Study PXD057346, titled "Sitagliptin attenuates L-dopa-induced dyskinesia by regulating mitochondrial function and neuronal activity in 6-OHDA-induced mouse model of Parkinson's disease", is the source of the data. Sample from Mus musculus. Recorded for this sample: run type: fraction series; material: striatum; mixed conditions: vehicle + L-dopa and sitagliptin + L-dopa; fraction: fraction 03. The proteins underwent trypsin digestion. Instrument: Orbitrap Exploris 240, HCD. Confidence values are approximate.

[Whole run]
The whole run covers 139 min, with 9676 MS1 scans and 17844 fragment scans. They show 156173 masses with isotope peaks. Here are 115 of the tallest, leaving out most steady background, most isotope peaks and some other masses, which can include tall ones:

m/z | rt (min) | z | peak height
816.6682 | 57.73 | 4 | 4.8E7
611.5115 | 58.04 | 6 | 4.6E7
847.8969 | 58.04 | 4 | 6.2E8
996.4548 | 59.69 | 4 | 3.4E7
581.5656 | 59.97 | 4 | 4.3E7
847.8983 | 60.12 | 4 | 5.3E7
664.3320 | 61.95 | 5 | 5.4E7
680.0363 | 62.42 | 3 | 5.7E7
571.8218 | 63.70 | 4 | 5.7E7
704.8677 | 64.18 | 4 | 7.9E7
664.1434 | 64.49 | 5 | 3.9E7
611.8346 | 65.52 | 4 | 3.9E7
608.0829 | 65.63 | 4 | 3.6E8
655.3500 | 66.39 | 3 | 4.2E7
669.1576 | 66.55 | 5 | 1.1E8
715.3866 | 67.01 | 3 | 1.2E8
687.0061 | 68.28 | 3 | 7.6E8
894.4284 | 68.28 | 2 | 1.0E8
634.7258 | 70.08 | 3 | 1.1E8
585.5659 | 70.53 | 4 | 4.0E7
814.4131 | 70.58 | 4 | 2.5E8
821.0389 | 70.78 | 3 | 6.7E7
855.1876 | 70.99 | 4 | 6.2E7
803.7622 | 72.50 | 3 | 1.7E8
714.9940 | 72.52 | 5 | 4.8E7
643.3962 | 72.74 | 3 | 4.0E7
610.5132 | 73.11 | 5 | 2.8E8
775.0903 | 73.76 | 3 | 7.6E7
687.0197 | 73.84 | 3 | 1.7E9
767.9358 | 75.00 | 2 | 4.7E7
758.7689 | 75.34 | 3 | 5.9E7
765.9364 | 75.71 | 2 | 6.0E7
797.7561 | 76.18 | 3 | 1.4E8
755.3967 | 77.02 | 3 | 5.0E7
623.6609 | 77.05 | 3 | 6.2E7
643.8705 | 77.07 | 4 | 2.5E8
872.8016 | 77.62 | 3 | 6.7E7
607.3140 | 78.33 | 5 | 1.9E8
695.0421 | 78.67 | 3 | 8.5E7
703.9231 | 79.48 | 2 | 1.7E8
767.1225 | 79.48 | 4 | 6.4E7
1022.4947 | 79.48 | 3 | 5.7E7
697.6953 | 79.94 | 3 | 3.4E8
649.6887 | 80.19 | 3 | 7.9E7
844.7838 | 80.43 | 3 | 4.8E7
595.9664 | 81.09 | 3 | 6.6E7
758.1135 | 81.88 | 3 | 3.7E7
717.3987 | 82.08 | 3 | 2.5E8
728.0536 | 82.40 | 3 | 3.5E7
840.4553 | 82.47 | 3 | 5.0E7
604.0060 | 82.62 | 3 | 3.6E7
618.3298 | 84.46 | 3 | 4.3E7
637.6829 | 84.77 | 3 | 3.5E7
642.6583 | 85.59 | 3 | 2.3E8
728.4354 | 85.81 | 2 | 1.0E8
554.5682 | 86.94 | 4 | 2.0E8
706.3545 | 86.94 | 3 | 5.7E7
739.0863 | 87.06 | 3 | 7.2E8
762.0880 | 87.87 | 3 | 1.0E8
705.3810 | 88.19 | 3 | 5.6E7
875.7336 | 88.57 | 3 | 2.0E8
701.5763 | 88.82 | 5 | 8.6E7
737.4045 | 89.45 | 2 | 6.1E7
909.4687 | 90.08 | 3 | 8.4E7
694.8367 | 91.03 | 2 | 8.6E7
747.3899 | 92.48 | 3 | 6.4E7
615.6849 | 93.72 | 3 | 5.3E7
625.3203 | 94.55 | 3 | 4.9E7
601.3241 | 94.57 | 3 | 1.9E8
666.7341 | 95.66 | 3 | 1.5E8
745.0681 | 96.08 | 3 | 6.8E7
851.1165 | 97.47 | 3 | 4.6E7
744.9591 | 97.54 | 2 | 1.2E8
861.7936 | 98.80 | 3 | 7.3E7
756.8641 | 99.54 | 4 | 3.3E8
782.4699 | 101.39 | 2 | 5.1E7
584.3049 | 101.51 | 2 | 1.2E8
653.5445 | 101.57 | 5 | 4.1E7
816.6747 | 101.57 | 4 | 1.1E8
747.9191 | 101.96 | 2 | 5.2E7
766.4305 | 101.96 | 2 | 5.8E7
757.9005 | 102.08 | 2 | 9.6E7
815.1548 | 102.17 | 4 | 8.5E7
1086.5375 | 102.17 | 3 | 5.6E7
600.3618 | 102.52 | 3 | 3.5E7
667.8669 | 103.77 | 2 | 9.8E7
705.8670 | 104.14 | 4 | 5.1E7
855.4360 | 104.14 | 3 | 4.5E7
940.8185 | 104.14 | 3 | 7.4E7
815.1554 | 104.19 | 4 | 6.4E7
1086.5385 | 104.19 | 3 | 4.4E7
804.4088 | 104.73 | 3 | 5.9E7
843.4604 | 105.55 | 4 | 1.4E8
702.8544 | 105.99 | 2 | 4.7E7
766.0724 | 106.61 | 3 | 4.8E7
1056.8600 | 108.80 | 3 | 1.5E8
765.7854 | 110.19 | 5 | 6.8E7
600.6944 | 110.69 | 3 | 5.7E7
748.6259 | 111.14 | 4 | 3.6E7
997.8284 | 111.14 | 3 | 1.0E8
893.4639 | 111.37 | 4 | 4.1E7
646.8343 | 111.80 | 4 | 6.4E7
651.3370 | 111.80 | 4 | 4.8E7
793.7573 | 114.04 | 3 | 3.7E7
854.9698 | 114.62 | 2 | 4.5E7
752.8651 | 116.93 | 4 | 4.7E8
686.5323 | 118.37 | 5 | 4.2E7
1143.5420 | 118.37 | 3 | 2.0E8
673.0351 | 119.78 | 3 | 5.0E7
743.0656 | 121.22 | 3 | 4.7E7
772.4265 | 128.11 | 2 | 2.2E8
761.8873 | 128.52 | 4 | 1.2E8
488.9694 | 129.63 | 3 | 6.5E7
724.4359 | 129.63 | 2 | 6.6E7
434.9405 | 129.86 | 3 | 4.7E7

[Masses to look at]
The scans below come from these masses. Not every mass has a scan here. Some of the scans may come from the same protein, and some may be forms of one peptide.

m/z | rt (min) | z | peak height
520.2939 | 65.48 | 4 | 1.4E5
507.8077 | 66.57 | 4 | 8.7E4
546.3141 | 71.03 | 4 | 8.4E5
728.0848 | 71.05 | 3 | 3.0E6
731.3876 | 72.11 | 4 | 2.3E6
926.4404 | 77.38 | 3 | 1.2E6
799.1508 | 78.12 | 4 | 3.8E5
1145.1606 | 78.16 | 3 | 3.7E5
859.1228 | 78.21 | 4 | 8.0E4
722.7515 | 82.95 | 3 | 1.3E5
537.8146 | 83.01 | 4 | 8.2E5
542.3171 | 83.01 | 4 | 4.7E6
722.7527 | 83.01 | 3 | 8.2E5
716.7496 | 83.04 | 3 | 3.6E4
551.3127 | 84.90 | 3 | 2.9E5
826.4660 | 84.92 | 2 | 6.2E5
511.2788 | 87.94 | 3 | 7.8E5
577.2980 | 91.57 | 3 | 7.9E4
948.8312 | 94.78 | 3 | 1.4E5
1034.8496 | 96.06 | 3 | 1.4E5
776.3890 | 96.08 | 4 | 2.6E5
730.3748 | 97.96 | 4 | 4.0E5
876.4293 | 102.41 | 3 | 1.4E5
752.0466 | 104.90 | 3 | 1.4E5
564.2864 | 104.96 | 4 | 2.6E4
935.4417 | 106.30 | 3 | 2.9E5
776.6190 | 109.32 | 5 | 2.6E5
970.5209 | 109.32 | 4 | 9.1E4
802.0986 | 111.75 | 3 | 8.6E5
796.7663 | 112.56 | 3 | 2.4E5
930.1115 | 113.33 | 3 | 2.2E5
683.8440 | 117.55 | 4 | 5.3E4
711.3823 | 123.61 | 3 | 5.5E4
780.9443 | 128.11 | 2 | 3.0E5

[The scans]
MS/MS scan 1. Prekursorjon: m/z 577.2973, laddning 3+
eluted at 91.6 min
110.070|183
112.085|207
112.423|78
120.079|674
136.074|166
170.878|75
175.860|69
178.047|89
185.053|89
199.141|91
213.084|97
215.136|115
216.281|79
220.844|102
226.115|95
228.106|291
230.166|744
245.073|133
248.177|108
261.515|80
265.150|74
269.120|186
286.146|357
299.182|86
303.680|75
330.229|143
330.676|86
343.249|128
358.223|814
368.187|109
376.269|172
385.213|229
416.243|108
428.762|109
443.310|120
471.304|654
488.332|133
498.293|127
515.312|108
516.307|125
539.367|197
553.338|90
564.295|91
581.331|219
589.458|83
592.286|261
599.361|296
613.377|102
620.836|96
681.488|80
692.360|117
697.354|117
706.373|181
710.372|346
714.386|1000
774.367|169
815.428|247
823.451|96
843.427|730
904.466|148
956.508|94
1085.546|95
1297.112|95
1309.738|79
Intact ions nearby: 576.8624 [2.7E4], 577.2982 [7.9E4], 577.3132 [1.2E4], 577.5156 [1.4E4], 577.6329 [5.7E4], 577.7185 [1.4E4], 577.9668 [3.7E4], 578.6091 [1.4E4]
Shortlist:
  [TMT6plex]-QLQDELEM[Oxidation]LVE[Dehydrated]R [85%]
  something else [15%]
Identified fragments: b(4) at 714.39 | b(1) at 358.22 | tag ion at 230.17 | b(5) at 843.43 | b(2) at 471.30 | y(2) at 286.15 | y(6)-CH4SO at 710.37 | b(3) at 599.36 | a(5) at 815.43 | y(3) at 385.21 | y(5)-CH4SO at 581.33 | R-NH3 immonium at 112.09 | y(2)-NH3 at 269.12 | y(6) at 774.37 | a(1) at 330.23 | y(4) at 498.29 | a(2) at 443.31 | b(4)-NH3 at 697.35 | y(3)-NH3 at 368.19 | y(7)-CH4SO at 823.45 | b(7) at 1085.55 | b(6) at 956.51

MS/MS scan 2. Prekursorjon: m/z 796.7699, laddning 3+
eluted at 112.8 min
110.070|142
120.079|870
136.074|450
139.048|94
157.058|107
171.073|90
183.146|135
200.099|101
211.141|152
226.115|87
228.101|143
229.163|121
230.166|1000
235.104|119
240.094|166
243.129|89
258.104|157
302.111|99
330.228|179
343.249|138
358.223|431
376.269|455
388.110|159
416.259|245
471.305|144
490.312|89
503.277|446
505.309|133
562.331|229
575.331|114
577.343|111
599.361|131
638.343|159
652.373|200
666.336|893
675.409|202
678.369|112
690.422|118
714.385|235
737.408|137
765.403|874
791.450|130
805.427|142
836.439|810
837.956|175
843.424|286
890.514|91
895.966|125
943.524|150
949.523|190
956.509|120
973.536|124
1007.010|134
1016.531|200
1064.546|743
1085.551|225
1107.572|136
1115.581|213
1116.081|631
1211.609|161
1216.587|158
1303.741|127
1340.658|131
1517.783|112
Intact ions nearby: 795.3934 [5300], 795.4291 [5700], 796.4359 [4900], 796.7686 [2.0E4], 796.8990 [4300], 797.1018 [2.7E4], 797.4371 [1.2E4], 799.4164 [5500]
Against scan 1, this peptide measures about 658.42 Da heavier. Shared peaks include scan 1's b(1), b(2), b(3), b(4), b(5), b(6) and b(7).
Shortlist:
  [TMT6plex]-QLQDELEMLVERLGEK[TMT6plex] [99%]
Identified fragments: tag ion at 230.17 | y(1) at 376.27 | b(1) at 358.22 | b(5) at 843.42 | y(5)²⁺ at 416.26 | b(4) at 714.39 | y(3) at 562.33 | b(7) at 1085.55 | y(4) at 675.41 | y(9)²⁺ at 652.37 | a(1) at 330.23 | y(12)²⁺ at 837.96 | b(8) at 1216.59 | y(6)-NH3 at 943.52 | b(2) at 471.31 | b(15)²⁺ at 1007.01 | y(2) at 505.31 | b(3) at 599.36 | y(9) at 1303.74 | b(6) at 956.51

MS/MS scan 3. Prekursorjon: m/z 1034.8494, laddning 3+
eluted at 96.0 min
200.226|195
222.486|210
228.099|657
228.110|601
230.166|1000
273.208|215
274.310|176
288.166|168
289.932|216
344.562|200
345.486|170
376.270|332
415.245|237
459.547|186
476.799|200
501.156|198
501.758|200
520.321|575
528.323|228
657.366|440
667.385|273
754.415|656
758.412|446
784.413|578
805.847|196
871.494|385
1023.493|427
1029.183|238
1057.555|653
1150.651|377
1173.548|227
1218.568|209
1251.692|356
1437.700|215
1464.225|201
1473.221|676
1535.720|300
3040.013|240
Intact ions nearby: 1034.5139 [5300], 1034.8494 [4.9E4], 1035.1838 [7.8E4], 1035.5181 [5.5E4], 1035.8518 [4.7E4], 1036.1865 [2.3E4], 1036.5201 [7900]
Shortlist:
  [TMT6plex]-AGGIETIAN[Deamidated]EFSDRC[Carbamidomethyl]TPSVISFGSK[TMT6plex] [90%]
Identified fragments: tag ion at 230.17 | y(5) at 754.42 | b(9) at 1057.56 | y(12)²⁺ at 784.41 | y(3) at 520.32 | b(6) at 758.41 | b(5) at 657.37 | y(16)²⁺ at 1023.49 | b(7) at 871.49 | y(9) at 1150.65 | y(10) at 1251.69 | y(1) at 376.27 | b(13) at 1535.72 | y(4) at 667.39 | precursor-NH3³⁺ at 1029.18 | b(3) at 415.25 | b(4) at 528.32 | a(1) at 273.21 | b(21)²⁺ at 1218.57

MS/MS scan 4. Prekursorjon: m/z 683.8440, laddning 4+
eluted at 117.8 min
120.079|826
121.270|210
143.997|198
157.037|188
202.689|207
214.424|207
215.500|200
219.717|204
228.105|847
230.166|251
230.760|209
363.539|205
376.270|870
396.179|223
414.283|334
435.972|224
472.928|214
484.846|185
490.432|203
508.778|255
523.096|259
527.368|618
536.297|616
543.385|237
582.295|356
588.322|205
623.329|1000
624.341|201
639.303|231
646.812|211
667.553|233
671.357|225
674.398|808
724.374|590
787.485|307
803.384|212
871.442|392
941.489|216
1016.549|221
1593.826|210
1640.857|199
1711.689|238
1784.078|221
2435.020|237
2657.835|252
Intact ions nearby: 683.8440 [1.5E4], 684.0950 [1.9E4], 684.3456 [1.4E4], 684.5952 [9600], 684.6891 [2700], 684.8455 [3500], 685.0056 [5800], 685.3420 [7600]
Shortlist:
  [TMT6plex]-LALM[Oxidation]LNDM[Oxidation]ELVEDIFTSC[Carbamidomethyl]K[TMT6plex] [99%]
Identified fragments: y(3) at 623.33 | y(1) at 376.27 | F immonium at 120.08 | b(4) at 674.40 | b(3) at 527.37 | y(2) at 536.30 | y(4) at 724.37 | y(5) at 871.44 | b(2) at 414.28 | b(5) at 787.49 | tag ion at 230.17 | b(7) at 1016.55

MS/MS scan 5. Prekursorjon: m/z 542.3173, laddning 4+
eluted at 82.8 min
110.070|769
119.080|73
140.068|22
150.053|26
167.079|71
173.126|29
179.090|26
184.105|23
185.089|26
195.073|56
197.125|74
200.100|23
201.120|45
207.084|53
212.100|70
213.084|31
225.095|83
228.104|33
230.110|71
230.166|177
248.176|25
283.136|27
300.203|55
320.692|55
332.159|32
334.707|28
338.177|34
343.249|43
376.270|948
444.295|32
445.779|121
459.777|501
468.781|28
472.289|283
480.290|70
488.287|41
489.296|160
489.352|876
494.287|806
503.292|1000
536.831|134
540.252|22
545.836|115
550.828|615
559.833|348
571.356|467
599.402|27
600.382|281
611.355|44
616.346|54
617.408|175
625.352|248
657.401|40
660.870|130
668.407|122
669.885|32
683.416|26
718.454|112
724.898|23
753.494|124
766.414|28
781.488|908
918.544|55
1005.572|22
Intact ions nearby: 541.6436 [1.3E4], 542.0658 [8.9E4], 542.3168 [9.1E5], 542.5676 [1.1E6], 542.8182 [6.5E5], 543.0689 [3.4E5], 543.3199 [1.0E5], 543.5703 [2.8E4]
Shortlist:
  [TMT6plex]-IEVPLHSLMAQTQLK[TMT6plex] [99%]
Identified fragments: b(7)²⁺ at 503.29 | y(1) at 376.27 | b(5) at 781.49 | y(2) at 489.35 | b(7)-H2O²⁺ at 494.29 | H immonium at 110.07 | b(8)-H2O²⁺ at 550.83 | b(6)²⁺ at 459.78 | b(3) at 571.36 | b(8)²⁺ at 559.83 | b(2) at 472.29 | y(3)-NH3 at 600.38 | b(9)²⁺ at 625.35 | tag ion at 230.17 | y(3) at 617.41 | b(10)²⁺ at 660.87 | a(5) at 753.49 | b(4) at 668.41 | y(4) at 718.45 | int(HS) at 225.10 | int(VP) at 197.13 | int(QT) at 230.11 | int(QT-H2O) at 212.10 | b(6) at 918.54 | b(9)-H2O²⁺ at 616.35 | int(HS-H2O) at 207.08 | int(SL) at 201.12 | b(1) at 343.25 | int(LHS) at 338.18 | int(SLM) at 332.16 | a(2) at 444.30 | int(SL-CO) at 173.13 | b(12)-H2O²⁺ at 766.41 | y(3)-H2O at 599.40 | int(AQ) at 200.10 | b(11)²⁺ at 724.90 | b(7) at 1005.57

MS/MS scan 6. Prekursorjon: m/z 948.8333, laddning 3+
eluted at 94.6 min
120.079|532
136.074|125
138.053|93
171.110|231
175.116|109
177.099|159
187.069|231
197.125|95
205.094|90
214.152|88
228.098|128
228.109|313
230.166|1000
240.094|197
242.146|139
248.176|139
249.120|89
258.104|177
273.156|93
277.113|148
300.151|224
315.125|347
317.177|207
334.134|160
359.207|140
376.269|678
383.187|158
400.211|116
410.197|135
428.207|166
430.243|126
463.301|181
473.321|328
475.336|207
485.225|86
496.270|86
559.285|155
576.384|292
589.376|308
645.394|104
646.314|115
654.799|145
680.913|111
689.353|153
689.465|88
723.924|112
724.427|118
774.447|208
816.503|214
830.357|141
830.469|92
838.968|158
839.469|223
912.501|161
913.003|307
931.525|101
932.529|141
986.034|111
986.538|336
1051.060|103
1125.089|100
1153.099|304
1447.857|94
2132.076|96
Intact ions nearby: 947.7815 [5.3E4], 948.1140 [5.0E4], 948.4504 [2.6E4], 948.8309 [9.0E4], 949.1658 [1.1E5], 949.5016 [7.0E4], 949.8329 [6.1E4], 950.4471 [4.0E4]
Shortlist:
  LGEQLGFEFFETSAK[TMT6plex]DNINVK[TMT6plex] [99%]
Identified fragments: tag ion at 230.17 | y(1) at 376.27 | F immonium at 120.08 | int(GEQ) at 315.13 | y(3) at 589.38 | y(12)²⁺ 13C at 913.00 | b(2) at 171.11 | b(3) at 300.15 | y(11)²⁺ 13C at 839.47 | y(5) at 816.50 | y(10)²⁺ at 774.45 | y(2) at 475.34 | b(4) at 428.21 | y(12)²⁺ at 912.50 | int(GFE) at 334.13 | y(11)²⁺ at 838.97 | b(4)-H2O at 410.20 | y(9)²⁺ 13C at 724.43 | a(4) at 400.21 | y(9)²⁺ at 723.92 | y(13)²⁺ at 986.03 | y(6) at 931.53

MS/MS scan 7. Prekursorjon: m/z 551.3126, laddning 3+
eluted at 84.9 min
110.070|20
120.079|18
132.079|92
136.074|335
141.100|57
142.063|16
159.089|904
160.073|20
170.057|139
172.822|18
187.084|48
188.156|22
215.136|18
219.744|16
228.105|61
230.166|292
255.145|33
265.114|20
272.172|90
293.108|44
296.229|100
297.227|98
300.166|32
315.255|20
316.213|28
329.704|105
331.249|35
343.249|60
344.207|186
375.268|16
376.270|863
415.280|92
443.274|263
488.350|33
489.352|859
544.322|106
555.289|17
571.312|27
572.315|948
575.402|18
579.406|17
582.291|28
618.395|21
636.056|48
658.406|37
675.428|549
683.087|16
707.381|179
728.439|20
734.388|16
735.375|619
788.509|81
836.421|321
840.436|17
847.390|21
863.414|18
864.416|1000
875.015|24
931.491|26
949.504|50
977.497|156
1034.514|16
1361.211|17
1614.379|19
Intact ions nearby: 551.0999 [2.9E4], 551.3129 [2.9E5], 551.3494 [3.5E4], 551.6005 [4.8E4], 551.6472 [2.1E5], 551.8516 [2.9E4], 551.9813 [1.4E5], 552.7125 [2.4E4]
Shortlist:
  [TMT6plex]-NVEYEIWLK[TMT6plex] [99%]
Identified fragments: b(5) at 864.42 | b(3) at 572.32 | W immonium at 159.09 | y(1) at 376.27 | y(2) at 489.35 | b(4) at 735.38 | y(3) at 675.43 | Y immonium at 136.07 | a(5) at 836.42 | tag ion at 230.17 | b(2) at 443.27 | b(1) at 344.21 | a(4) at 707.38 | b(6) at 977.50 | a(3) at 544.32 | y(3)-NH3²⁺ at 329.70 | a(2) at 415.28 | int(IW-CO) at 272.17 | y(4) at 788.51 | a(6) at 949.50 | int(EY) at 293.11 | y(3)-NH3 at 658.41 | int(IW) at 300.17 | a(1) at 316.21 | b(5)-NH3 at 847.39 | int(EY-CO) at 265.11 | b(3)-NH3 at 555.29

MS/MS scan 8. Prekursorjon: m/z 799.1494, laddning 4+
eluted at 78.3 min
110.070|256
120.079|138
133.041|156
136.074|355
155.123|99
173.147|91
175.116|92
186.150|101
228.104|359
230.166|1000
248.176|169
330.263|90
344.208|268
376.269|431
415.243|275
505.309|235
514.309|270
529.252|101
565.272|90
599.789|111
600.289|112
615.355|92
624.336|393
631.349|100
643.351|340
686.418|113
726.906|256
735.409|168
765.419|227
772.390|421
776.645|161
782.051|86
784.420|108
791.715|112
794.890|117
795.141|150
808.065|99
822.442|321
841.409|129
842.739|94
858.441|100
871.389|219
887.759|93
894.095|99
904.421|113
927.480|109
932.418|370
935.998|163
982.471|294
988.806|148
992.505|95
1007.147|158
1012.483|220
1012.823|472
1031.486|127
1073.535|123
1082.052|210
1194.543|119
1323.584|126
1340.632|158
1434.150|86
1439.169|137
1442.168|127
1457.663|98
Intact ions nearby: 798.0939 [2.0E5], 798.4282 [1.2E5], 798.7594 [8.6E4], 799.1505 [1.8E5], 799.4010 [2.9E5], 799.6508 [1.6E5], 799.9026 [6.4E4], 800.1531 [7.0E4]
Shortlist:
  [TMT6plex]-NAVEEC[Carbamidomethyl]VYEFRDK[TMT6plex]LC[Carbamidomethyl]GPYEK[TMT6plex] [99%]
Identified fragments: tag ion at 230.17 | y(1) at 376.27 | b(5) at 772.39 | y(11)³⁺ at 624.34 | b(6) at 932.42 | Y immonium at 136.07 | b(4) at 643.35 | y(5) at 822.44 | y(6) at 982.47 | b(2) at 415.24 | b(3) at 514.31 | b(1) at 344.21 | y(8)²⁺ at 726.91 | y(2) at 505.31 | y(4) at 765.42 | b(12)²⁺ at 871.39 | y(13)²⁺ at 1082.05 | y(11)²⁺ at 936.00 | y(17)²⁺ at 1340.63 | C(cam) immonium at 133.04 | precursor-NH3⁴⁺ 13C at 795.14 | F immonium at 120.08 | b(7) at 1031.49 | b(9) at 1323.58 | y(13)-NH3²⁺ at 1073.54 | b(8) at 1194.54 | precursor-NH3⁴⁺ at 794.89 | a(6) at 904.42 | y(11)-NH3²⁺ at 927.48 | y(9)²⁺ at 784.42 | y(15)³⁺ at 808.07 | y(17)³⁺ at 894.10 | b(17)³⁺ at 842.74 | a(4) at 615.36

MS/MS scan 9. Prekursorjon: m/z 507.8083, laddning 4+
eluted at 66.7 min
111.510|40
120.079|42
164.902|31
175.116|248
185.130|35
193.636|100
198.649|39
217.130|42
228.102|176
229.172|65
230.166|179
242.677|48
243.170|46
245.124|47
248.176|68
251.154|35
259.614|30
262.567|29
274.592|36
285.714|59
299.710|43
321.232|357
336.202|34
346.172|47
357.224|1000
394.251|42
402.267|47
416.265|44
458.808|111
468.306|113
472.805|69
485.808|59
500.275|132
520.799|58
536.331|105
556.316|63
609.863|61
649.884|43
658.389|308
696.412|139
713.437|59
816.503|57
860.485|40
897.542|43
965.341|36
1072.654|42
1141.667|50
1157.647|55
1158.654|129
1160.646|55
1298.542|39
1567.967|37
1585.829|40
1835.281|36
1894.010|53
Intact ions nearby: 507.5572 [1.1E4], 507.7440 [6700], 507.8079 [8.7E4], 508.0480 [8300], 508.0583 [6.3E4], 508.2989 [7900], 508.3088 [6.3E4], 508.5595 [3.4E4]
Shortlist:
  [TMT6plex]-RVLDPFTIK[TMT6plex]PLDR [99%]
Identified fragments: b(4)²⁺ at 357.22 | y(9)²⁺ at 658.39 | y(1) at 175.12 | tag ion at 230.17 | b(4)-NH3 at 696.41 | y(4) at 500.28 | b(2)-NH3 at 468.31 | y(7)²⁺ at 536.33 | b(1)²⁺ at 193.64 | y(8)²⁺ at 609.86 | y(6)²⁺ at 485.81 | b(4) at 713.44 | b(7)-H2O²⁺ at 520.80 | int(PFTIK[TMT6plex]) at 816.50 | int(PFT) at 346.17 | int(PF) at 245.12 | b(2)²⁺ at 243.17 | b(3)²⁺ at 299.71 | int(PF-CO) at 217.13 | F immonium at 120.08

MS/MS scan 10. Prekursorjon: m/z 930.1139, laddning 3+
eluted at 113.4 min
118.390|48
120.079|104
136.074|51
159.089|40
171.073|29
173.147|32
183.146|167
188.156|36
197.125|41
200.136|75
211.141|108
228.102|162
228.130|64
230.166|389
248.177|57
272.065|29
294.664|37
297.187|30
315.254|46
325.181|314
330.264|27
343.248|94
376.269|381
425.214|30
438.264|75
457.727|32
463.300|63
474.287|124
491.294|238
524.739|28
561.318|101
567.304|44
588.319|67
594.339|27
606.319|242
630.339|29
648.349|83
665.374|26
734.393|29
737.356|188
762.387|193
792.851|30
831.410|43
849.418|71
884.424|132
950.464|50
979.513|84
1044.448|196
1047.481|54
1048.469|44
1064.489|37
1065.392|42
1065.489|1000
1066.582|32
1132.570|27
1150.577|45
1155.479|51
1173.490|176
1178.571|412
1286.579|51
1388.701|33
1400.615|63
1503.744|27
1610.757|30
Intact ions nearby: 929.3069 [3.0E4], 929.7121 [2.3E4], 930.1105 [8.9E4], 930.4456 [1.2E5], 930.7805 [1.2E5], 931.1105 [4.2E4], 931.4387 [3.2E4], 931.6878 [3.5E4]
Shortlist:
  [TMT6plex]-LMSSNSTDLPLNIEC[Carbamidomethyl]FMN[Deamidated]DK[TMT6plex] [99%]
Identified fragments: b(8) at 1065.49 | b(9) at 1178.57 | tag ion at 230.17 | y(1) at 376.27 | int(PLN) at 325.18 | y(3) at 606.32 | y(2) at 491.29 | y(6) at 1044.45 | b(5) at 762.39 | y(4) at 737.36 | y(7) at 1173.49 | int(LP-CO) at 183.15 | y(5) at 884.42 | b(2) at 474.29 | int(LP) at 211.14 | F immonium at 120.08 | b(3) at 561.32 | b(1) at 343.25 | b(4) at 648.35 | int(LPLN) at 438.26 | int(LN-CO) at 200.14 | b(6) at 849.42 | int(LN) at 228.13 | y(9) at 1400.62 | b(8)-H2O at 1047.48 | y(7)-H2O at 1155.48 | y(8) at 1286.58 | b(7) at 950.46 | a(1) at 315.25 | a(9) at 1150.58 | b(8)-NH3 at 1048.47 | int(PLNIE) at 567.30 | b(6)-H2O at 831.41 | b(11) at 1388.70 | y(11) at 1610.76 | a(5) at 734.39 | b(4)-H2O at 630.34

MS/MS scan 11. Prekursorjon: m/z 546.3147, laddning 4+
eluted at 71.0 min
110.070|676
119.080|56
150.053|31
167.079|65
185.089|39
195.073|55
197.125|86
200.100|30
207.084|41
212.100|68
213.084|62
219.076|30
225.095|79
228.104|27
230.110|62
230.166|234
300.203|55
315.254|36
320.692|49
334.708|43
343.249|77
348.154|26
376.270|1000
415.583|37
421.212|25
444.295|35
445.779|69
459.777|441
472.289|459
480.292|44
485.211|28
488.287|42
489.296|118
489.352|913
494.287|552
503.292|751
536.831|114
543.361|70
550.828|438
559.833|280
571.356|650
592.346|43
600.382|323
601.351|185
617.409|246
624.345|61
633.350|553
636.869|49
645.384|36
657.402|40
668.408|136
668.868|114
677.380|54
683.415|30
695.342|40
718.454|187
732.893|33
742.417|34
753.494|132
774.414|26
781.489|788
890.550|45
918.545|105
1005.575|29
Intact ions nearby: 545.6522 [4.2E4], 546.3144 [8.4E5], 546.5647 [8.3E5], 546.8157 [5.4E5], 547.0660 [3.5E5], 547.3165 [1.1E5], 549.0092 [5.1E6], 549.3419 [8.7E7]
Against scan 5, the neutral mass is about 15.99 Da heavier. Shared peaks include scan 5's b(6)²⁺, b(7), b(7)²⁺, b(8)²⁺, y(1), y(2), y(3) and y(4). Moved by the same mass, divided by the ion's charge: that scan's b(9)²⁺ to 633.35, b(10)²⁺ to 668.87, b(11)²⁺ to 732.89.
Shortlist:
  [TMT6plex]-IEVPLHSLM[Oxidation]AQTQLK[TMT6plex] [99%]
Identified fragments: y(1) at 376.27 | y(2) at 489.35 | b(5) at 781.49 | b(7)²⁺ at 503.29 | H immonium at 110.07 | b(3) at 571.36 | b(9)²⁺ at 633.35 | b(7)-H2O²⁺ at 494.29 | b(2) at 472.29 | b(6)²⁺ at 459.78 | b(8)-H2O²⁺ at 550.83 | y(3)-NH3 at 600.38 | b(8)²⁺ at 559.83 | y(3) at 617.41 | tag ion at 230.17 | y(4) at 718.45 | b(4) at 668.41 | a(5) at 753.49 | b(10)²⁺ at 668.87 | b(6) at 918.55 | int(VP) at 197.13 | int(HS) at 225.10 | b(1) at 343.25 | a(3) at 543.36 | int(QT-H2O) at 212.10 | int(QT) at 230.11 | b(9)-H2O²⁺ at 624.35 | a(6) at 890.55 | int(HS-H2O) at 207.08 | int(PLHSLM[Oxidation]) at 695.34 | a(1) at 315.25 | a(2) at 444.30 | b(11)²⁺ at 732.89 | int(M[Oxidation]A) at 219.08 | int(AQ) at 200.10 | b(7) at 1005.58 | int(HSLM[Oxidation]) at 485.21 | b(12)-H2O²⁺ at 774.41 | int(SLM[Oxidation]) at 348.15

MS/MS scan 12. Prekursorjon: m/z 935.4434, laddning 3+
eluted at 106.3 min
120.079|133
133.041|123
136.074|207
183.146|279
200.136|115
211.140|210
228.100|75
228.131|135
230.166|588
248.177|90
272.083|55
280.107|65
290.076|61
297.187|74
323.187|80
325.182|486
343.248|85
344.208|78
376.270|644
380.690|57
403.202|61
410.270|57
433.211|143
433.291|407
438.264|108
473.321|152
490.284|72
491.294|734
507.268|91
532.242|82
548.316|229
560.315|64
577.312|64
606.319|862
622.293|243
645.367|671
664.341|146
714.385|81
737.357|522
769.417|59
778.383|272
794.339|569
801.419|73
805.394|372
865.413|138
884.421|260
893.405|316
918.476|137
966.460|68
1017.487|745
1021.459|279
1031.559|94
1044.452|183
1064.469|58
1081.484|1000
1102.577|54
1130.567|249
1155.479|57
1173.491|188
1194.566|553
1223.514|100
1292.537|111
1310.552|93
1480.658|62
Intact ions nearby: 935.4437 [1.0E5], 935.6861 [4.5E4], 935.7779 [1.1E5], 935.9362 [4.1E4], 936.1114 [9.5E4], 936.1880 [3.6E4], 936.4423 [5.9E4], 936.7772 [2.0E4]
Compared with scan 10, this peptide measures about 15.99 Da heavier. The peaks in common include that scan's b(1), y(1), y(2), y(3), y(4), y(5), y(6) and y(7). Shifted by that mass: that scan's b(2) to 490.28, b(3) to 577.31, b(4) to 664.34, b(5) to 778.38, b(6) to 865.41.
Shortlist:
  [TMT6plex]-LM[Oxidation]SSNSTDLPLNIEC[Carbamidomethyl]FMN[Deamidated]DK[TMT6plex] [99%]
Identified fragments: b(8) at 1081.48 | y(3) at 606.32 | b(8)-CH4SO at 1017.49 | y(2) at 491.29 | y(1) at 376.27 | tag ion at 230.17 | b(9) at 1194.57 | y(4) at 737.36 | int(PLN) at 325.18 | int(LP-CO) at 183.15 | b(5) at 778.38 | y(5) at 884.42 | b(9)-CH4SO at 1130.57 | int(LP) at 211.14 | y(7) at 1173.49 | y(6) at 1044.45 | b(4) at 664.34 | b(6) at 865.41 | int(LN) at 228.13 | F immonium at 120.08 | C(cam) immonium at 133.04 | int(LN-CO) at 200.14 | int(LPLN) at 438.26 | b(1) at 343.25 | b(5)-CH4SO at 714.39 | b(6)-CH4SO at 801.42 | b(2) at 490.28 | b(7) at 966.46 | b(3) at 577.31 | int(EC[Carbamidomethyl]) at 290.08 | y(7)-H2O at 1155.48

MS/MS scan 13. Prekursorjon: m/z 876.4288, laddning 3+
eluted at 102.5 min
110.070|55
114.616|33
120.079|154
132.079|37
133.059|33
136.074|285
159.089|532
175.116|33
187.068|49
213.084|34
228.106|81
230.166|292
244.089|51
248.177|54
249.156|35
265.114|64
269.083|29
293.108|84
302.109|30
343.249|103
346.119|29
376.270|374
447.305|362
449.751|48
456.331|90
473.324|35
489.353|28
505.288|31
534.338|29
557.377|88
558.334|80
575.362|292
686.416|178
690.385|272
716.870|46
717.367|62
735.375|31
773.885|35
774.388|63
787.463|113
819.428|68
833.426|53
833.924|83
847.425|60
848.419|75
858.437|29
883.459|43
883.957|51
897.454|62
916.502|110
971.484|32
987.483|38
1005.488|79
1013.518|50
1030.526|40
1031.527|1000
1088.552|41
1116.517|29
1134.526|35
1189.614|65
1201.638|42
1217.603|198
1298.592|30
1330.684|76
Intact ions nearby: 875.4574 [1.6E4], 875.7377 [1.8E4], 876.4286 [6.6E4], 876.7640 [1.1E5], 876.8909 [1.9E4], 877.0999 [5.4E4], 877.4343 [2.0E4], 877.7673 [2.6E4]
Shortlist:
  [TMT6plex]-LLTETEDWLYEEGEDQAK[TMT6plex] [99%]
Identified fragments: b(7) at 1031.53 | W immonium at 159.09 | y(1) at 376.27 | y(2) at 447.31 | tag ion at 230.17 | y(3) at 575.36 | Y immonium at 136.07 | y(4) at 690.39 | b(8) at 1217.60 | b(4) at 686.42 | b(5) at 787.46 | b(6) at 916.50 | b(1) at 343.25 | b(2) at 456.33 | b(3) at 557.38 | int(YE) at 293.11 | y(3)-NH3 at 558.33 | y(7) at 1005.49 | b(9) at 1330.68 | y(5) at 819.43 | a(8) at 1189.61 | int(YE-CO) at 265.11 | int(DQ) at 244.09 | b(7)-H2O at 1013.52 | int(EG) at 187.07 | y(7)-H2O at 987.48 | y(8) at 1134.53 | int(DW) at 302.11 | int(TED) at 346.12 | y(6)-H2O at 858.44 | y(8)-H2O at 1116.52

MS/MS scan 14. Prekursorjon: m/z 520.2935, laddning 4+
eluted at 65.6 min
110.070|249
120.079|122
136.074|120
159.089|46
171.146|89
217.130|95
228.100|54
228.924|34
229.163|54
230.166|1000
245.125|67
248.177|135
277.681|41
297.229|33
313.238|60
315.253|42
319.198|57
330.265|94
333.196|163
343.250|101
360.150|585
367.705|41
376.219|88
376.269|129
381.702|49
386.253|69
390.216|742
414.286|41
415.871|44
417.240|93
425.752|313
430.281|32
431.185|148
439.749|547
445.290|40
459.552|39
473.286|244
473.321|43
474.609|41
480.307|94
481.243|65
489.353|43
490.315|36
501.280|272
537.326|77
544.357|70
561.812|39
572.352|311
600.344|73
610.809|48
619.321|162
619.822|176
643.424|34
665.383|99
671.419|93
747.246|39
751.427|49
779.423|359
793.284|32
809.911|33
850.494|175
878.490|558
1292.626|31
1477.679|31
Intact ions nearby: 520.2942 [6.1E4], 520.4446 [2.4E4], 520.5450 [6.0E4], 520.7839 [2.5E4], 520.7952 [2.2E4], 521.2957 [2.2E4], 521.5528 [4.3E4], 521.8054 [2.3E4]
Shortlist:
  [TMT6plex]-IHGQNVPFDAVVVD[Dehydrated]K[TMT6plex] [90%]
Identified fragments: tag ion at 230.17 | b(5)²⁺ at 390.22 | int(PFD) at 360.15 | b(6) at 878.49 | b(6)²⁺ at 439.75 | b(5) at 779.42 | y(3) at 572.35 | H immonium at 110.07 | y(2) at 473.29 | b(9)²⁺ 13C at 619.82 | a(6) at 850.49 | b(4)²⁺ at 333.20 | b(9)²⁺ at 619.32 | int(PFDA) at 431.19 | y(1) at 376.27 | F immonium at 120.08 | b(1) at 343.25 | b(4) at 665.38 | int(PF-CO) at 217.13 | b(2) at 480.31 | y(4) at 671.42 | b(3) at 537.33 | int(PF) at 245.13 | a(5) at 751.43 | b(5)-NH3²⁺ at 381.70 | b(9)-NH3²⁺ at 610.81 | a(1) at 315.25 | b(8)²⁺ at 561.81

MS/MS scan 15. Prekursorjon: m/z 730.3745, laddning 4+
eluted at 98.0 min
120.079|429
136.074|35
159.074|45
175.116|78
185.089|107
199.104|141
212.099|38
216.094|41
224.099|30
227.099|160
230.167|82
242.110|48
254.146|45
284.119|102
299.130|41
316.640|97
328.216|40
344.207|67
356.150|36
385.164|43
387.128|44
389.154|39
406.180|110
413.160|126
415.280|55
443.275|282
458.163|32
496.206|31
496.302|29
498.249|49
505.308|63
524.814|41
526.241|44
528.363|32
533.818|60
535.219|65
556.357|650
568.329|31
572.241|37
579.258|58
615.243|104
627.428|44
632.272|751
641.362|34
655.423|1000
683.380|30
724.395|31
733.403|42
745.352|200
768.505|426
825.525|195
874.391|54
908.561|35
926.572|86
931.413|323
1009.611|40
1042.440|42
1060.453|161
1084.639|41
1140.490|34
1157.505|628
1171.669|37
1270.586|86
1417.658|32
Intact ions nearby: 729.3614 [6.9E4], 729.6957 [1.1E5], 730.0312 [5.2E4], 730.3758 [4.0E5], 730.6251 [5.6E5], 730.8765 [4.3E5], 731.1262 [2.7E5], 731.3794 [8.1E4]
Shortlist:
  [TMT6plex]-NVLVIGTTGSQTTFLPEGELPEC[Carbamidomethyl]AR [99%]
Identified fragments: b(4) at 655.42 | y(5) at 632.27 | b(3) at 556.36 | y(10) at 1157.51 | F immonium at 120.08 | b(5) at 768.51 | y(8) at 931.41 | b(2) at 443.28 | y(6) at 745.35 | b(6) at 825.53 | y(9) at 1060.45 | int(PE) at 227.10 | int(PE-CO) at 199.10 | int(PEGE) at 413.16 | y(3) at 406.18 | y(5)-NH3 at 615.24 | int(PEG) at 284.12 | y(5)²⁺ at 316.64 | y(11) at 1270.59 | b(7) at 926.57 | tag ion at 230.17 | y(1) at 175.12 | b(1) at 344.21 | y(4) at 535.22 | y(10)²⁺ at 579.26 | a(2) at 415.28 | y(7) at 874.39 | int(GT) at 159.07 | int(PEC[Carbamidomethyl]) at 387.13 | int(PEGEL) at 526.24 | a(4) at 627.43 | y(9)-H2O at 1042.44 | b(9) at 1084.64 | int(SQ) at 216.09 | b(8)-H2O at 1009.61 | y(3)-NH3 at 389.15 | b(10) at 1171.67 | b(7)-H2O at 908.56 | y(10)-NH3 at 1140.49 | a(3) at 528.36 | int(PEC[Carbamidomethyl]A) at 458.16 | y(12) at 1417.66

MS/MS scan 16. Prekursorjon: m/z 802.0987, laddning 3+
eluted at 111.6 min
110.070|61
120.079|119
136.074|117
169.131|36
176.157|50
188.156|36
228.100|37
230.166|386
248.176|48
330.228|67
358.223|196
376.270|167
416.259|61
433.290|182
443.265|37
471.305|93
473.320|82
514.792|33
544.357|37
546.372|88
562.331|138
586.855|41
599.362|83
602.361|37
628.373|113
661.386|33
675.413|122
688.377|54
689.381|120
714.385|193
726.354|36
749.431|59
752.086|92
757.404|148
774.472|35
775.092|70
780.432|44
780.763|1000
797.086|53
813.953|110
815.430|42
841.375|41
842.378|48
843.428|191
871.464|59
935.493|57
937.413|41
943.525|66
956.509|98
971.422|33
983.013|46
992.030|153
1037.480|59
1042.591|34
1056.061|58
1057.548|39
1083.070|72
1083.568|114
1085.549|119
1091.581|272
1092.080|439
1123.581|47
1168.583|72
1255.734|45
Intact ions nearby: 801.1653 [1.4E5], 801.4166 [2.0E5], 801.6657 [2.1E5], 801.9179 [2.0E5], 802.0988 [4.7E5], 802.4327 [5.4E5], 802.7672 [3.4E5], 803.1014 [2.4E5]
Compared with scan 2, this peptide measures about 15.99 Da heavier. The peaks in common include scan 2's b(4), b(5), b(6), b(7), y(1), y(3), y(4) and y(5)²⁺.
Shortlist:
  [TMT6plex]-QLQDELEM[Oxidation]LVERLGEK[TMT6plex] [98%]
Identified fragments: precursor-CH4SO³⁺ at 780.76 | tag ion at 230.17 | b(1) at 358.22 | b(4) at 714.39 | b(5) at 843.43 | y(1) at 376.27 | y(3) at 562.33 | y(4) at 675.41 | b(7) at 1085.55 | b(6) at 956.51 | b(2) at 471.31 | b(3) at 599.36 | b(8)-CH4SO at 1168.58 | a(1) at 330.23 | y(6)-NH3 at 943.53 | y(5)²⁺ at 416.26 | y(9)-CH4SO at 1255.73 | a(5) at 815.43 | y(8)²⁺ at 586.86 | y(7)-NH3 at 1042.59

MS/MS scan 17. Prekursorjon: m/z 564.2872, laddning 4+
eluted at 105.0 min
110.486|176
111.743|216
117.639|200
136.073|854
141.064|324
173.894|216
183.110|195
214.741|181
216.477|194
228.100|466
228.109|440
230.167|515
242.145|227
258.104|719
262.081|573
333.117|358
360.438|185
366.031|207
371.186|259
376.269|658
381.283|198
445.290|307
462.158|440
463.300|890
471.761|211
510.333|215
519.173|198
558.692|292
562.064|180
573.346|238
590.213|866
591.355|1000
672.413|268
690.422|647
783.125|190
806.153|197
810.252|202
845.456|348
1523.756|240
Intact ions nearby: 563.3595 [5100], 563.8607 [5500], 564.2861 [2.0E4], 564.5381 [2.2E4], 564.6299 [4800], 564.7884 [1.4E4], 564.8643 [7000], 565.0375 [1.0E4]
Shortlist:
  NM[Oxidation]AEQIIQEIYSQVQSK[TMT6plex] [99%]
Identified fragments: y(3) at 591.36 | y(2) at 463.30 | b(5) at 590.21 | Y immonium at 136.07 | int(EQ) at 258.10 | y(1) at 376.27 | y(4) at 690.42 | b(2) at 262.08 | tag ion at 230.17 | b(4) at 462.16 | b(3) at 333.12 | y(2)-H2O at 445.29 | y(4)-H2O at 672.41 | int(EQI) at 371.19 | y(3)-H2O at 573.35 | int(QI) at 242.15

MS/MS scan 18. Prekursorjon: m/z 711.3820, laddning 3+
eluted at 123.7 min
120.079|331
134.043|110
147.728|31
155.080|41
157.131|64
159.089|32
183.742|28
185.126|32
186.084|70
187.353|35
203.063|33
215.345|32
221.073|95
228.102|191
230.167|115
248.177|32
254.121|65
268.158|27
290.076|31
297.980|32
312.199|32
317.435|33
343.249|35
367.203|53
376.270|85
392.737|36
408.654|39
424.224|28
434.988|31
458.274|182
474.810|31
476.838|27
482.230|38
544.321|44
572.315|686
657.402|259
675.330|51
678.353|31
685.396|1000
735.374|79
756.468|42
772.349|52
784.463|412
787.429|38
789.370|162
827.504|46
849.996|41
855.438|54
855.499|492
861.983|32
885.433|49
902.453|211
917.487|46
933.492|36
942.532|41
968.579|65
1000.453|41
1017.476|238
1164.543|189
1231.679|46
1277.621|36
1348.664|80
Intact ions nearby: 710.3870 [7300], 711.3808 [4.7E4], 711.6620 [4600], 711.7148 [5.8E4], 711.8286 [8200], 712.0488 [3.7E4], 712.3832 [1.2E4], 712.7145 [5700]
Shortlist:
  [TMT6plex]-LDNLVAIFDINRLGQSD [99%]
Identified fragments: b(4) at 685.40 | b(3) at 572.32 | b(6) at 855.50 | b(5) at 784.46 | F immonium at 120.08 | a(4) at 657.40 | y(9) at 1017.48 | y(8) at 902.45 | y(10) at 1164.54 | b(2) at 458.27 | y(7) at 789.37 | tag ion at 230.17 | y(1) at 134.04 | y(2) at 221.07 | y(12) at 1348.66 | int(GQ) at 186.08 | b(7) at 968.58 | int(AI-CO) at 157.13 | y(7)-NH3 at 772.35 | y(6) at 675.33 | y(8)-NH3 at 885.43 | a(6) at 827.50 | a(3) at 544.32 | a(5) at 756.47 | y(9)-NH3 at 1000.45 | y(11) at 1277.62 | b(1) at 343.25 | y(2)-H2O at 203.06 | int(AI) at 185.13

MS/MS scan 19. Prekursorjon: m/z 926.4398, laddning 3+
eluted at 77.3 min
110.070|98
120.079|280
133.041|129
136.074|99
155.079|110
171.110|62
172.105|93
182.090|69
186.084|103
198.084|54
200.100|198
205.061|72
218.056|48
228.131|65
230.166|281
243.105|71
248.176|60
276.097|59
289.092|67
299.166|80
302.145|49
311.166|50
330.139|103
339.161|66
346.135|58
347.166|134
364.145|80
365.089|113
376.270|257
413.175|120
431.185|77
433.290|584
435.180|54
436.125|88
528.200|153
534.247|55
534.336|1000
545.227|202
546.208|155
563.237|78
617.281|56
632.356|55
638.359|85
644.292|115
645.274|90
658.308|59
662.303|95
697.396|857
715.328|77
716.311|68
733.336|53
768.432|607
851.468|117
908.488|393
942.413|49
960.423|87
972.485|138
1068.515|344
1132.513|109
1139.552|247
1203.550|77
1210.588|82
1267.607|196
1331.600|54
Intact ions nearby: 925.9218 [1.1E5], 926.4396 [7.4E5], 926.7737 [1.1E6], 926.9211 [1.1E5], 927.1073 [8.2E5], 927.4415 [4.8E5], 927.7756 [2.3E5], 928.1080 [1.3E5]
Shortlist:
  QAFTDVATGSLGQGLGAAC[Carbamidomethyl]GM[Oxidation]AYTGK[TMT6plex] [90%]
Identified fragments: y(3) at 534.34 | y(4) at 697.40 | y(5) at 768.43 | y(2) at 433.29 | y(7)-CH4SO at 908.49 | y(8)-CH4SO at 1068.52 | tag ion at 230.17 | F immonium at 120.08 | y(1) at 376.27 | y(9)-CH4SO at 1139.55 | b(5)-H2O at 545.23 | b(2) at 200.10 | y(11)-CH4SO at 1267.61 | b(5)-NH3 at 546.21 | y(7) at 972.49 | b(3) at 347.17 | C(cam) immonium at 133.04 | y(6)-CH4SO at 851.47 | b(6)-H2O at 644.29 | int(C[Carbamidomethyl]GM[Oxidation]) at 365.09 | y(8) at 1132.51 | int(GQ) at 186.08 | b(3)-NH3 at 330.14 | Y immonium at 136.07 | b(6) at 662.30 | a(2) at 172.11 | b(6)-NH3 at 645.27 | int(AC[Carbamidomethyl]GM[Oxidation]) at 436.13 | b(10)-H2O at 960.42 | y(10)-CH4SO at 1210.59 | int(LGQ) at 299.17 | int(FTD) at 364.15 | b(5) at 563.24 | y(9) at 1203.55 | b(7)-H2O at 715.33 | b(4)-NH3 at 431.19 | int(GM[Oxidation]) at 205.06 | int(GQG) at 243.11 | b(2)-H2O at 182.09 | b(7)-NH3 at 716.31 | int(AC[Carbamidomethyl]G) at 289.09 | int(GLG) at 228.13 | int(VA) at 171.11 | int(GM[Oxidation]A) at 276.10 | int(FTD-H2O) at 346.14 | y(11) at 1331.60 | int(AFTD) at 435.18 | b(7) at 733.34 | int(C[Carbamidomethyl]G) at 218.06

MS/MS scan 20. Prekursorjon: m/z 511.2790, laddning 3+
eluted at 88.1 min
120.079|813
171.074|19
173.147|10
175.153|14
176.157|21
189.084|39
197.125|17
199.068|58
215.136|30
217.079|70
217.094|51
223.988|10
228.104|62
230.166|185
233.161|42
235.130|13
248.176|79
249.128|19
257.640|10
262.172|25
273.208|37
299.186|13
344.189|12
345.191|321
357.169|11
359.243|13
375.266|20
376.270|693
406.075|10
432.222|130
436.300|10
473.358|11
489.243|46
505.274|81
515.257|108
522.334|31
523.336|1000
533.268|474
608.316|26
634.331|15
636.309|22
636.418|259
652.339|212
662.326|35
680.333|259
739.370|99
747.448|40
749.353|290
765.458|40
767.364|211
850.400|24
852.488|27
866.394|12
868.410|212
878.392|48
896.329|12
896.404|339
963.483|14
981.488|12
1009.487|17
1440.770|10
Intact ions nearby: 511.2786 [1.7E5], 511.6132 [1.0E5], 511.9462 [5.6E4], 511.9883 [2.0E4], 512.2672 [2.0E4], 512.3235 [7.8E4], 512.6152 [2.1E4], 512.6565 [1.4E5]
Shortlist:
  [TMT6plex]-N[Deamidated]STFSELFK[TMT6plex] [99%]
Identified fragments: y(2) at 523.34 | F immonium at 120.08 | y(1) at 376.27 | b(3) at 533.27 | b(6) at 896.40 | b(1) at 345.19 | b(5)-H2O at 749.35 | b(4) at 680.33 | y(3) at 636.42 | a(6) at 868.41 | a(4) at 652.34 | b(5) at 767.36 | tag ion at 230.17 | b(2) at 432.22 | b(3)-H2O at 515.26 | a(5) at 739.37 | precursor-H2O³⁺ at 505.27 | int(SE) at 217.08 | int(SE-H2O) at 199.07 | b(6)-H2O at 878.39 | y(4)-H2O at 747.45 | y(4) at 765.46 | int(ST) at 189.08 | b(4)-H2O at 662.33 | y(5) at 852.49 | y(2)²⁺ at 262.17 | int(ST-H2O) at 171.07 | b(7) at 1009.49 | y(1)-NH3 at 359.24 | a(7) at 981.49

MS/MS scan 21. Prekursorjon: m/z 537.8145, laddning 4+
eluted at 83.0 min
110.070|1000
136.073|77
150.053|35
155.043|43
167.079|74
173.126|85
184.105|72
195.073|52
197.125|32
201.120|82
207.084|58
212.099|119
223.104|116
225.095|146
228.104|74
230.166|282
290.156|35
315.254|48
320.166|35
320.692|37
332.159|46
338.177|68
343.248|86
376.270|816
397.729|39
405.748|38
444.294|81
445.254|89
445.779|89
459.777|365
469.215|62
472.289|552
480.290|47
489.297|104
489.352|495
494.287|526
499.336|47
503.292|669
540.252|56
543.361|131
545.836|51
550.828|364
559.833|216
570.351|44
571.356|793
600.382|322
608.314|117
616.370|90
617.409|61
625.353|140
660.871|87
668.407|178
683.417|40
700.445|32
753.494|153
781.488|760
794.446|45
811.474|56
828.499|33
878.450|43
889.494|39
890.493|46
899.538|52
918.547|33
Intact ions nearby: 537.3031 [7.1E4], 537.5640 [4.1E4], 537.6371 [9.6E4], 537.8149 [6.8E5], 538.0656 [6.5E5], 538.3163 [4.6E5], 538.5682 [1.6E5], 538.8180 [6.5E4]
Compared with scan 5, this peptide measures about 18.01 Da lighter. The peaks in common include scan 5's b(6)²⁺, b(7)²⁺, b(8)²⁺, b(9)²⁺, b(10)²⁺, y(1), y(2) and y(3). Shifted by that mass: scan 5's y(4) to 700.45.
Shortlist:
  [TMT6plex]-IEVPLHSLMAQT[Dehydrated]QLK[TMT6plex] [90%]
Identified fragments: H immonium at 110.07 | y(1) at 376.27 | b(3) at 571.36 | b(5) at 781.49 | b(7)²⁺ at 503.29 | b(2) at 472.29 | y(2) at 489.35 | b(6)²⁺ at 459.78 | b(8)-H2O²⁺ at 550.83 | y(3)-NH3 at 600.38 | tag ion at 230.17 | b(8)²⁺ at 559.83 | b(4) at 668.41 | a(5) at 753.49 | int(HS) at 225.10 | b(9)²⁺ at 625.35 | a(3) at 543.36 | int(QT[Dehydrated]) at 212.10 | b(10)²⁺ at 660.87 | b(1) at 343.25 | int(SL-CO) at 173.13 | int(SL) at 201.12 | a(2) at 444.29 | int(QT[Dehydrated]-CO) at 184.11 | int(LHS) at 338.18 | int(HSLM) at 469.22 | y(3) at 617.41 | int(HS-H2O) at 207.08 | y(5)-NH3 at 811.47 | y(6) at 899.54 | a(1) at 315.25 | int(SLM) at 332.16 | y(4)-NH3 at 683.42 | y(5)-H2O²⁺ at 405.75 | int(LHS-H2O) at 320.17 | b(6) at 918.55 | y(5) at 828.50 | int(VP) at 197.13 | y(4) at 700.45

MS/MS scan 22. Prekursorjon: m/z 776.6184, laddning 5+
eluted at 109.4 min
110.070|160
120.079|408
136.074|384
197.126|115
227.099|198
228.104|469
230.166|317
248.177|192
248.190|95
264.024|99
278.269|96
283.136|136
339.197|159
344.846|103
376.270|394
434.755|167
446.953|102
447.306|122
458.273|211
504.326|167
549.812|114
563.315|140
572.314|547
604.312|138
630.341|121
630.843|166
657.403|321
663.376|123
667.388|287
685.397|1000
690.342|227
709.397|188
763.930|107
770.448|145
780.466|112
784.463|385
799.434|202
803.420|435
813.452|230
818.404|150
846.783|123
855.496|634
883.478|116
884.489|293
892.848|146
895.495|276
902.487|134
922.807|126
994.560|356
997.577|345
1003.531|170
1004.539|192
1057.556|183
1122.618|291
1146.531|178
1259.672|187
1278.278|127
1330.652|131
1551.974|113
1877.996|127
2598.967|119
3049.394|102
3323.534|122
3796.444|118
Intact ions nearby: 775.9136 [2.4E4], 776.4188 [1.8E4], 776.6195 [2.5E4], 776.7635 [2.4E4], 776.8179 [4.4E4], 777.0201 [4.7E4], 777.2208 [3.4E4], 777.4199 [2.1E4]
Against scan 18, this peptide measures about 1746.93 Da heavier. The peaks in common include scan 18's b(2), b(3), b(4), b(5) and b(6).
Shortlist:
  [TMT6plex]-LDNLVAIFDINRLGQSDPAPLQHQVDIYQK[TMT6plex] [90%]
Identified fragments: b(4) at 685.40 | b(6) at 855.50 | b(3) at 572.31 | F immonium at 120.08 | y(1) at 376.27 | b(5) at 784.46 | Y immonium at 136.07 | y(6) at 994.56 | a(4) at 657.40 | tag ion at 230.17 | y(7) at 1122.62 | y(3) at 667.39 | y(5) at 895.50 | b(2) at 458.27 | y(11)²⁺ at 799.43 | y(8) at 1259.67 | b(17)²⁺ at 1057.56 | y(2) at 504.33 | y(8)²⁺ 13C at 630.84 | H immonium at 110.07 | int(PLQ) at 339.20 | int(PLQHQ) at 604.31 | y(8)²⁺ at 630.34 | y(13)²⁺ at 883.48 | y(4) at 780.47

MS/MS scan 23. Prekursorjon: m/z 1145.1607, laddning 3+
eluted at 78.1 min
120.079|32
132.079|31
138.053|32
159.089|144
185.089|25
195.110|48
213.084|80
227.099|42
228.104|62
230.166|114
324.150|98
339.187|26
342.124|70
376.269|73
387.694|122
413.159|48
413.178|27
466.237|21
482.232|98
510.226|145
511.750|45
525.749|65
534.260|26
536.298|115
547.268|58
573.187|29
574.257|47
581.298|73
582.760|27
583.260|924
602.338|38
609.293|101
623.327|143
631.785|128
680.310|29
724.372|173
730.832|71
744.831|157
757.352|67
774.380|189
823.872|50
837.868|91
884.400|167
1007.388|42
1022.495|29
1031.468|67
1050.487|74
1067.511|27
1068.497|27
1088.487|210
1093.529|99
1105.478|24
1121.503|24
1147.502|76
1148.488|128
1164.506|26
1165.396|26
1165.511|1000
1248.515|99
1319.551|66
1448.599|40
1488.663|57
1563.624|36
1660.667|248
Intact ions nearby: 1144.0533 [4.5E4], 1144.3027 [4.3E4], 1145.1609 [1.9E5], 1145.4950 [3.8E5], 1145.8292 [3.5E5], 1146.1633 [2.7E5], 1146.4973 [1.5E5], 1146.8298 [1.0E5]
Shortlist:
  [TMT6plex]-TRDGDFEDPPEWVPDEAC[Carbamidomethyl]GFC[Carbamidomethyl]TSC[Carbamidomethyl]K[TMT6plex] [99%]
Identified fragments: b(8) at 1165.51 | b(8)²⁺ at 583.26 | y(12) at 1660.67 | y(7) at 1088.49 | b(5) at 774.38 | y(4) at 724.37 | y(5) at 884.40 | b(11)²⁺ at 744.83 | int(PPEW) at 510.23 | W immonium at 159.09 | y(3) at 623.33 | b(9)²⁺ at 631.79 | b(8)-NH3 at 1148.49 | b(5)²⁺ at 387.69 | y(2) at 536.30 | tag ion at 230.17 | int(PPEWV) at 609.29 | y(8) at 1248.52 | int(PPE) at 324.15 | b(12)²⁺ at 837.87 | int(DP) at 213.08 | b(8)-H2O at 1147.50 | b(7) at 1050.49 | y(1) at 376.27 | int(EDP) at 342.12 | y(6) at 1031.47 | b(5)-NH3 at 757.35 | y(9) at 1319.55 | b(7)²⁺ at 525.75 | b(11) at 1488.66 | int(PDEA) at 413.16 | int(PP) at 195.11 | b(8)-H2O²⁺ at 574.26 | int(PE) at 227.10 | y(10) at 1448.60 | b(3) at 602.34 | y(11) at 1563.62 | F immonium at 120.08 | b(10)²⁺ at 680.31 | int(PDEAC[Carbamidomethyl]) at 573.19 | a(7) at 1022.50 | int(PEW) at 413.18 | int(DP-CO) at 185.09

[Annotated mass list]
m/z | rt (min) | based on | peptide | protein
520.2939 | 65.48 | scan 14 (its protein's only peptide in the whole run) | [TMT6plex]-IHGQNVPFDAVVVD[Dehydrated]K[TMT6plex] | Clstn1 (rests on one peptide)
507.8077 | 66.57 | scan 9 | [TMT6plex]-RVLDPFTIK[TMT6plex]PLDR | Tkt
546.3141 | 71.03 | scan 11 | [TMT6plex]-IEVPLHSLM[Oxidation]AQTQLK[TMT6plex] | Hsph1
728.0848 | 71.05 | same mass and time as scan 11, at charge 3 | [TMT6plex]-IEVPLHSLM[Oxidation]AQTQLK[TMT6plex] | Hsph1
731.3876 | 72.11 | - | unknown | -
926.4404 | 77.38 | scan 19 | QAFTDVATGSLGQGLGAAC[Carbamidomethyl]GM[Oxidation]AYTGK[TMT6plex] | Tkt
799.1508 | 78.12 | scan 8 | [TMT6plex]-NAVEEC[Carbamidomethyl]VYEFRDK[TMT6plex]LC[Carbamidomethyl]GPYEK[TMT6plex] | Hsph1
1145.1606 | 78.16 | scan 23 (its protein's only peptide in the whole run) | [TMT6plex]-TRDGDFEDPPEWVPDEAC[Carbamidomethyl]GFC[Carbamidomethyl]TSC[Carbamidomethyl]K[TMT6plex] | Zfyve28 (rests on one peptide)
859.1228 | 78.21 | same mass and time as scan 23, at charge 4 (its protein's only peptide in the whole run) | [TMT6plex]-TRDGDFEDPPEWVPDEAC[Carbamidomethyl]GFC[Carbamidomethyl]TSC[Carbamidomethyl]K[TMT6plex] | Zfyve28 (rests on one peptide)
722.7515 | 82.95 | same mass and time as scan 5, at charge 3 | [TMT6plex]-IEVPLHSLMAQTQLK[TMT6plex] | Hsph1
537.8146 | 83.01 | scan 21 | [TMT6plex]-IEVPLHSLMAQT[Dehydrated]QLK[TMT6plex] | Hsph1
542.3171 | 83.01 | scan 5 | [TMT6plex]-IEVPLHSLMAQTQLK[TMT6plex] | Hsph1
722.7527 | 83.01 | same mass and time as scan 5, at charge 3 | [TMT6plex]-IEVPLHSLMAQTQLK[TMT6plex] | Hsph1
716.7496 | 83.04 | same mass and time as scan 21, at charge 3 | [TMT6plex]-IEVPLHSLMAQT[Dehydrated]QLK[TMT6plex] | Hsph1
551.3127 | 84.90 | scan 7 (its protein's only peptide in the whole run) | [TMT6plex]-NVEYEIWLK[TMT6plex] | Otud4 (rests on one peptide)
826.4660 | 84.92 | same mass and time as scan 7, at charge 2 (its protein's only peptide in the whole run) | [TMT6plex]-NVEYEIWLK[TMT6plex] | Otud4 (rests on one peptide)
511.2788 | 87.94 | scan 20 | [TMT6plex]-N[Deamidated]STFSELFK[TMT6plex] | Tkt
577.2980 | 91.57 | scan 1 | [TMT6plex]-QLQDELEM[Oxidation]LVE[Dehydrated]R | Psmd2
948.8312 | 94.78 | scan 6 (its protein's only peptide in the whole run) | LGEQLGFEFFETSAK[TMT6plex]DNINVK[TMT6plex] | Rab3c (rests on one peptide)
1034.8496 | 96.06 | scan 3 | [TMT6plex]-AGGIETIAN[Deamidated]EFSDRC[Carbamidomethyl]TPSVISFGSK[TMT6plex] | Hsph1
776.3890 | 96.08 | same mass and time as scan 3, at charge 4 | [TMT6plex]-AGGIETIAN[Deamidated]EFSDRC[Carbamidomethyl]TPSVISFGSK[TMT6plex] | Hsph1
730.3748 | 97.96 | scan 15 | [TMT6plex]-NVLVIGTTGSQTTFLPEGELPEC[Carbamidomethyl]AR | Ddi2
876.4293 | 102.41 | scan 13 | [TMT6plex]-LLTETEDWLYEEGEDQAK[TMT6plex] | Hsph1
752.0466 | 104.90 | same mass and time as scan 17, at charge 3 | NM[Oxidation]AEQIIQEIYSQVQSK[TMT6plex] | Tkt
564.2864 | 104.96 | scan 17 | NM[Oxidation]AEQIIQEIYSQVQSK[TMT6plex] | Tkt
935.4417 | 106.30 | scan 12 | [TMT6plex]-LM[Oxidation]SSNSTDLPLNIEC[Carbamidomethyl]FMN[Deamidated]DK[TMT6plex] | Hsph1
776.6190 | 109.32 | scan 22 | [TMT6plex]-LDNLVAIFDINRLGQSDPAPLQHQVDIYQK[TMT6plex] | Tkt
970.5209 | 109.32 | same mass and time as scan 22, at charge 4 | [TMT6plex]-LDNLVAIFDINRLGQSDPAPLQHQVDIYQK[TMT6plex] | Tkt
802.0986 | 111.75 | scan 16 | [TMT6plex]-QLQDELEM[Oxidation]LVERLGEK[TMT6plex] | Psmd2
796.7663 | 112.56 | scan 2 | [TMT6plex]-QLQDELEMLVERLGEK[TMT6plex] | Psmd2
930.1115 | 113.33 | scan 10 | [TMT6plex]-LMSSNSTDLPLNIEC[Carbamidomethyl]FMN[Deamidated]DK[TMT6plex] | Hsph1
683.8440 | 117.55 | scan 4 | [TMT6plex]-LALM[Oxidation]LNDM[Oxidation]ELVEDIFTSC[Carbamidomethyl]K[TMT6plex] | Psmd2
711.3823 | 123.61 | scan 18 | [TMT6plex]-LDNLVAIFDINRLGQSD | Tkt
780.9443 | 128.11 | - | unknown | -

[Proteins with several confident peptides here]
- Scans 1, 2, 4 and 16: 3 peptides of 26S proteasome non-ATPase regulatory subunit 2 (Psmd2, Q8VDM4). These scans cover residues 51-66 and 268-286 of its 908 residues.
- Scans 3, 5, 8, 10, 11, 12, 13 and 21: 5 peptides of Heat shock protein 105 kDa (Hsph1, Q61699). These scans cover residues 20-44, 276-295, 317-331, 637-656 and 669-686 of its 858 residues.
- Scans 9, 17, 18, 19, 20 and 22: 6 peptides of Transketolase (Tkt, P40142). These scans cover residues 115-140, 175-204, 265-281, 344-352 and 530-542 of its 623 residues.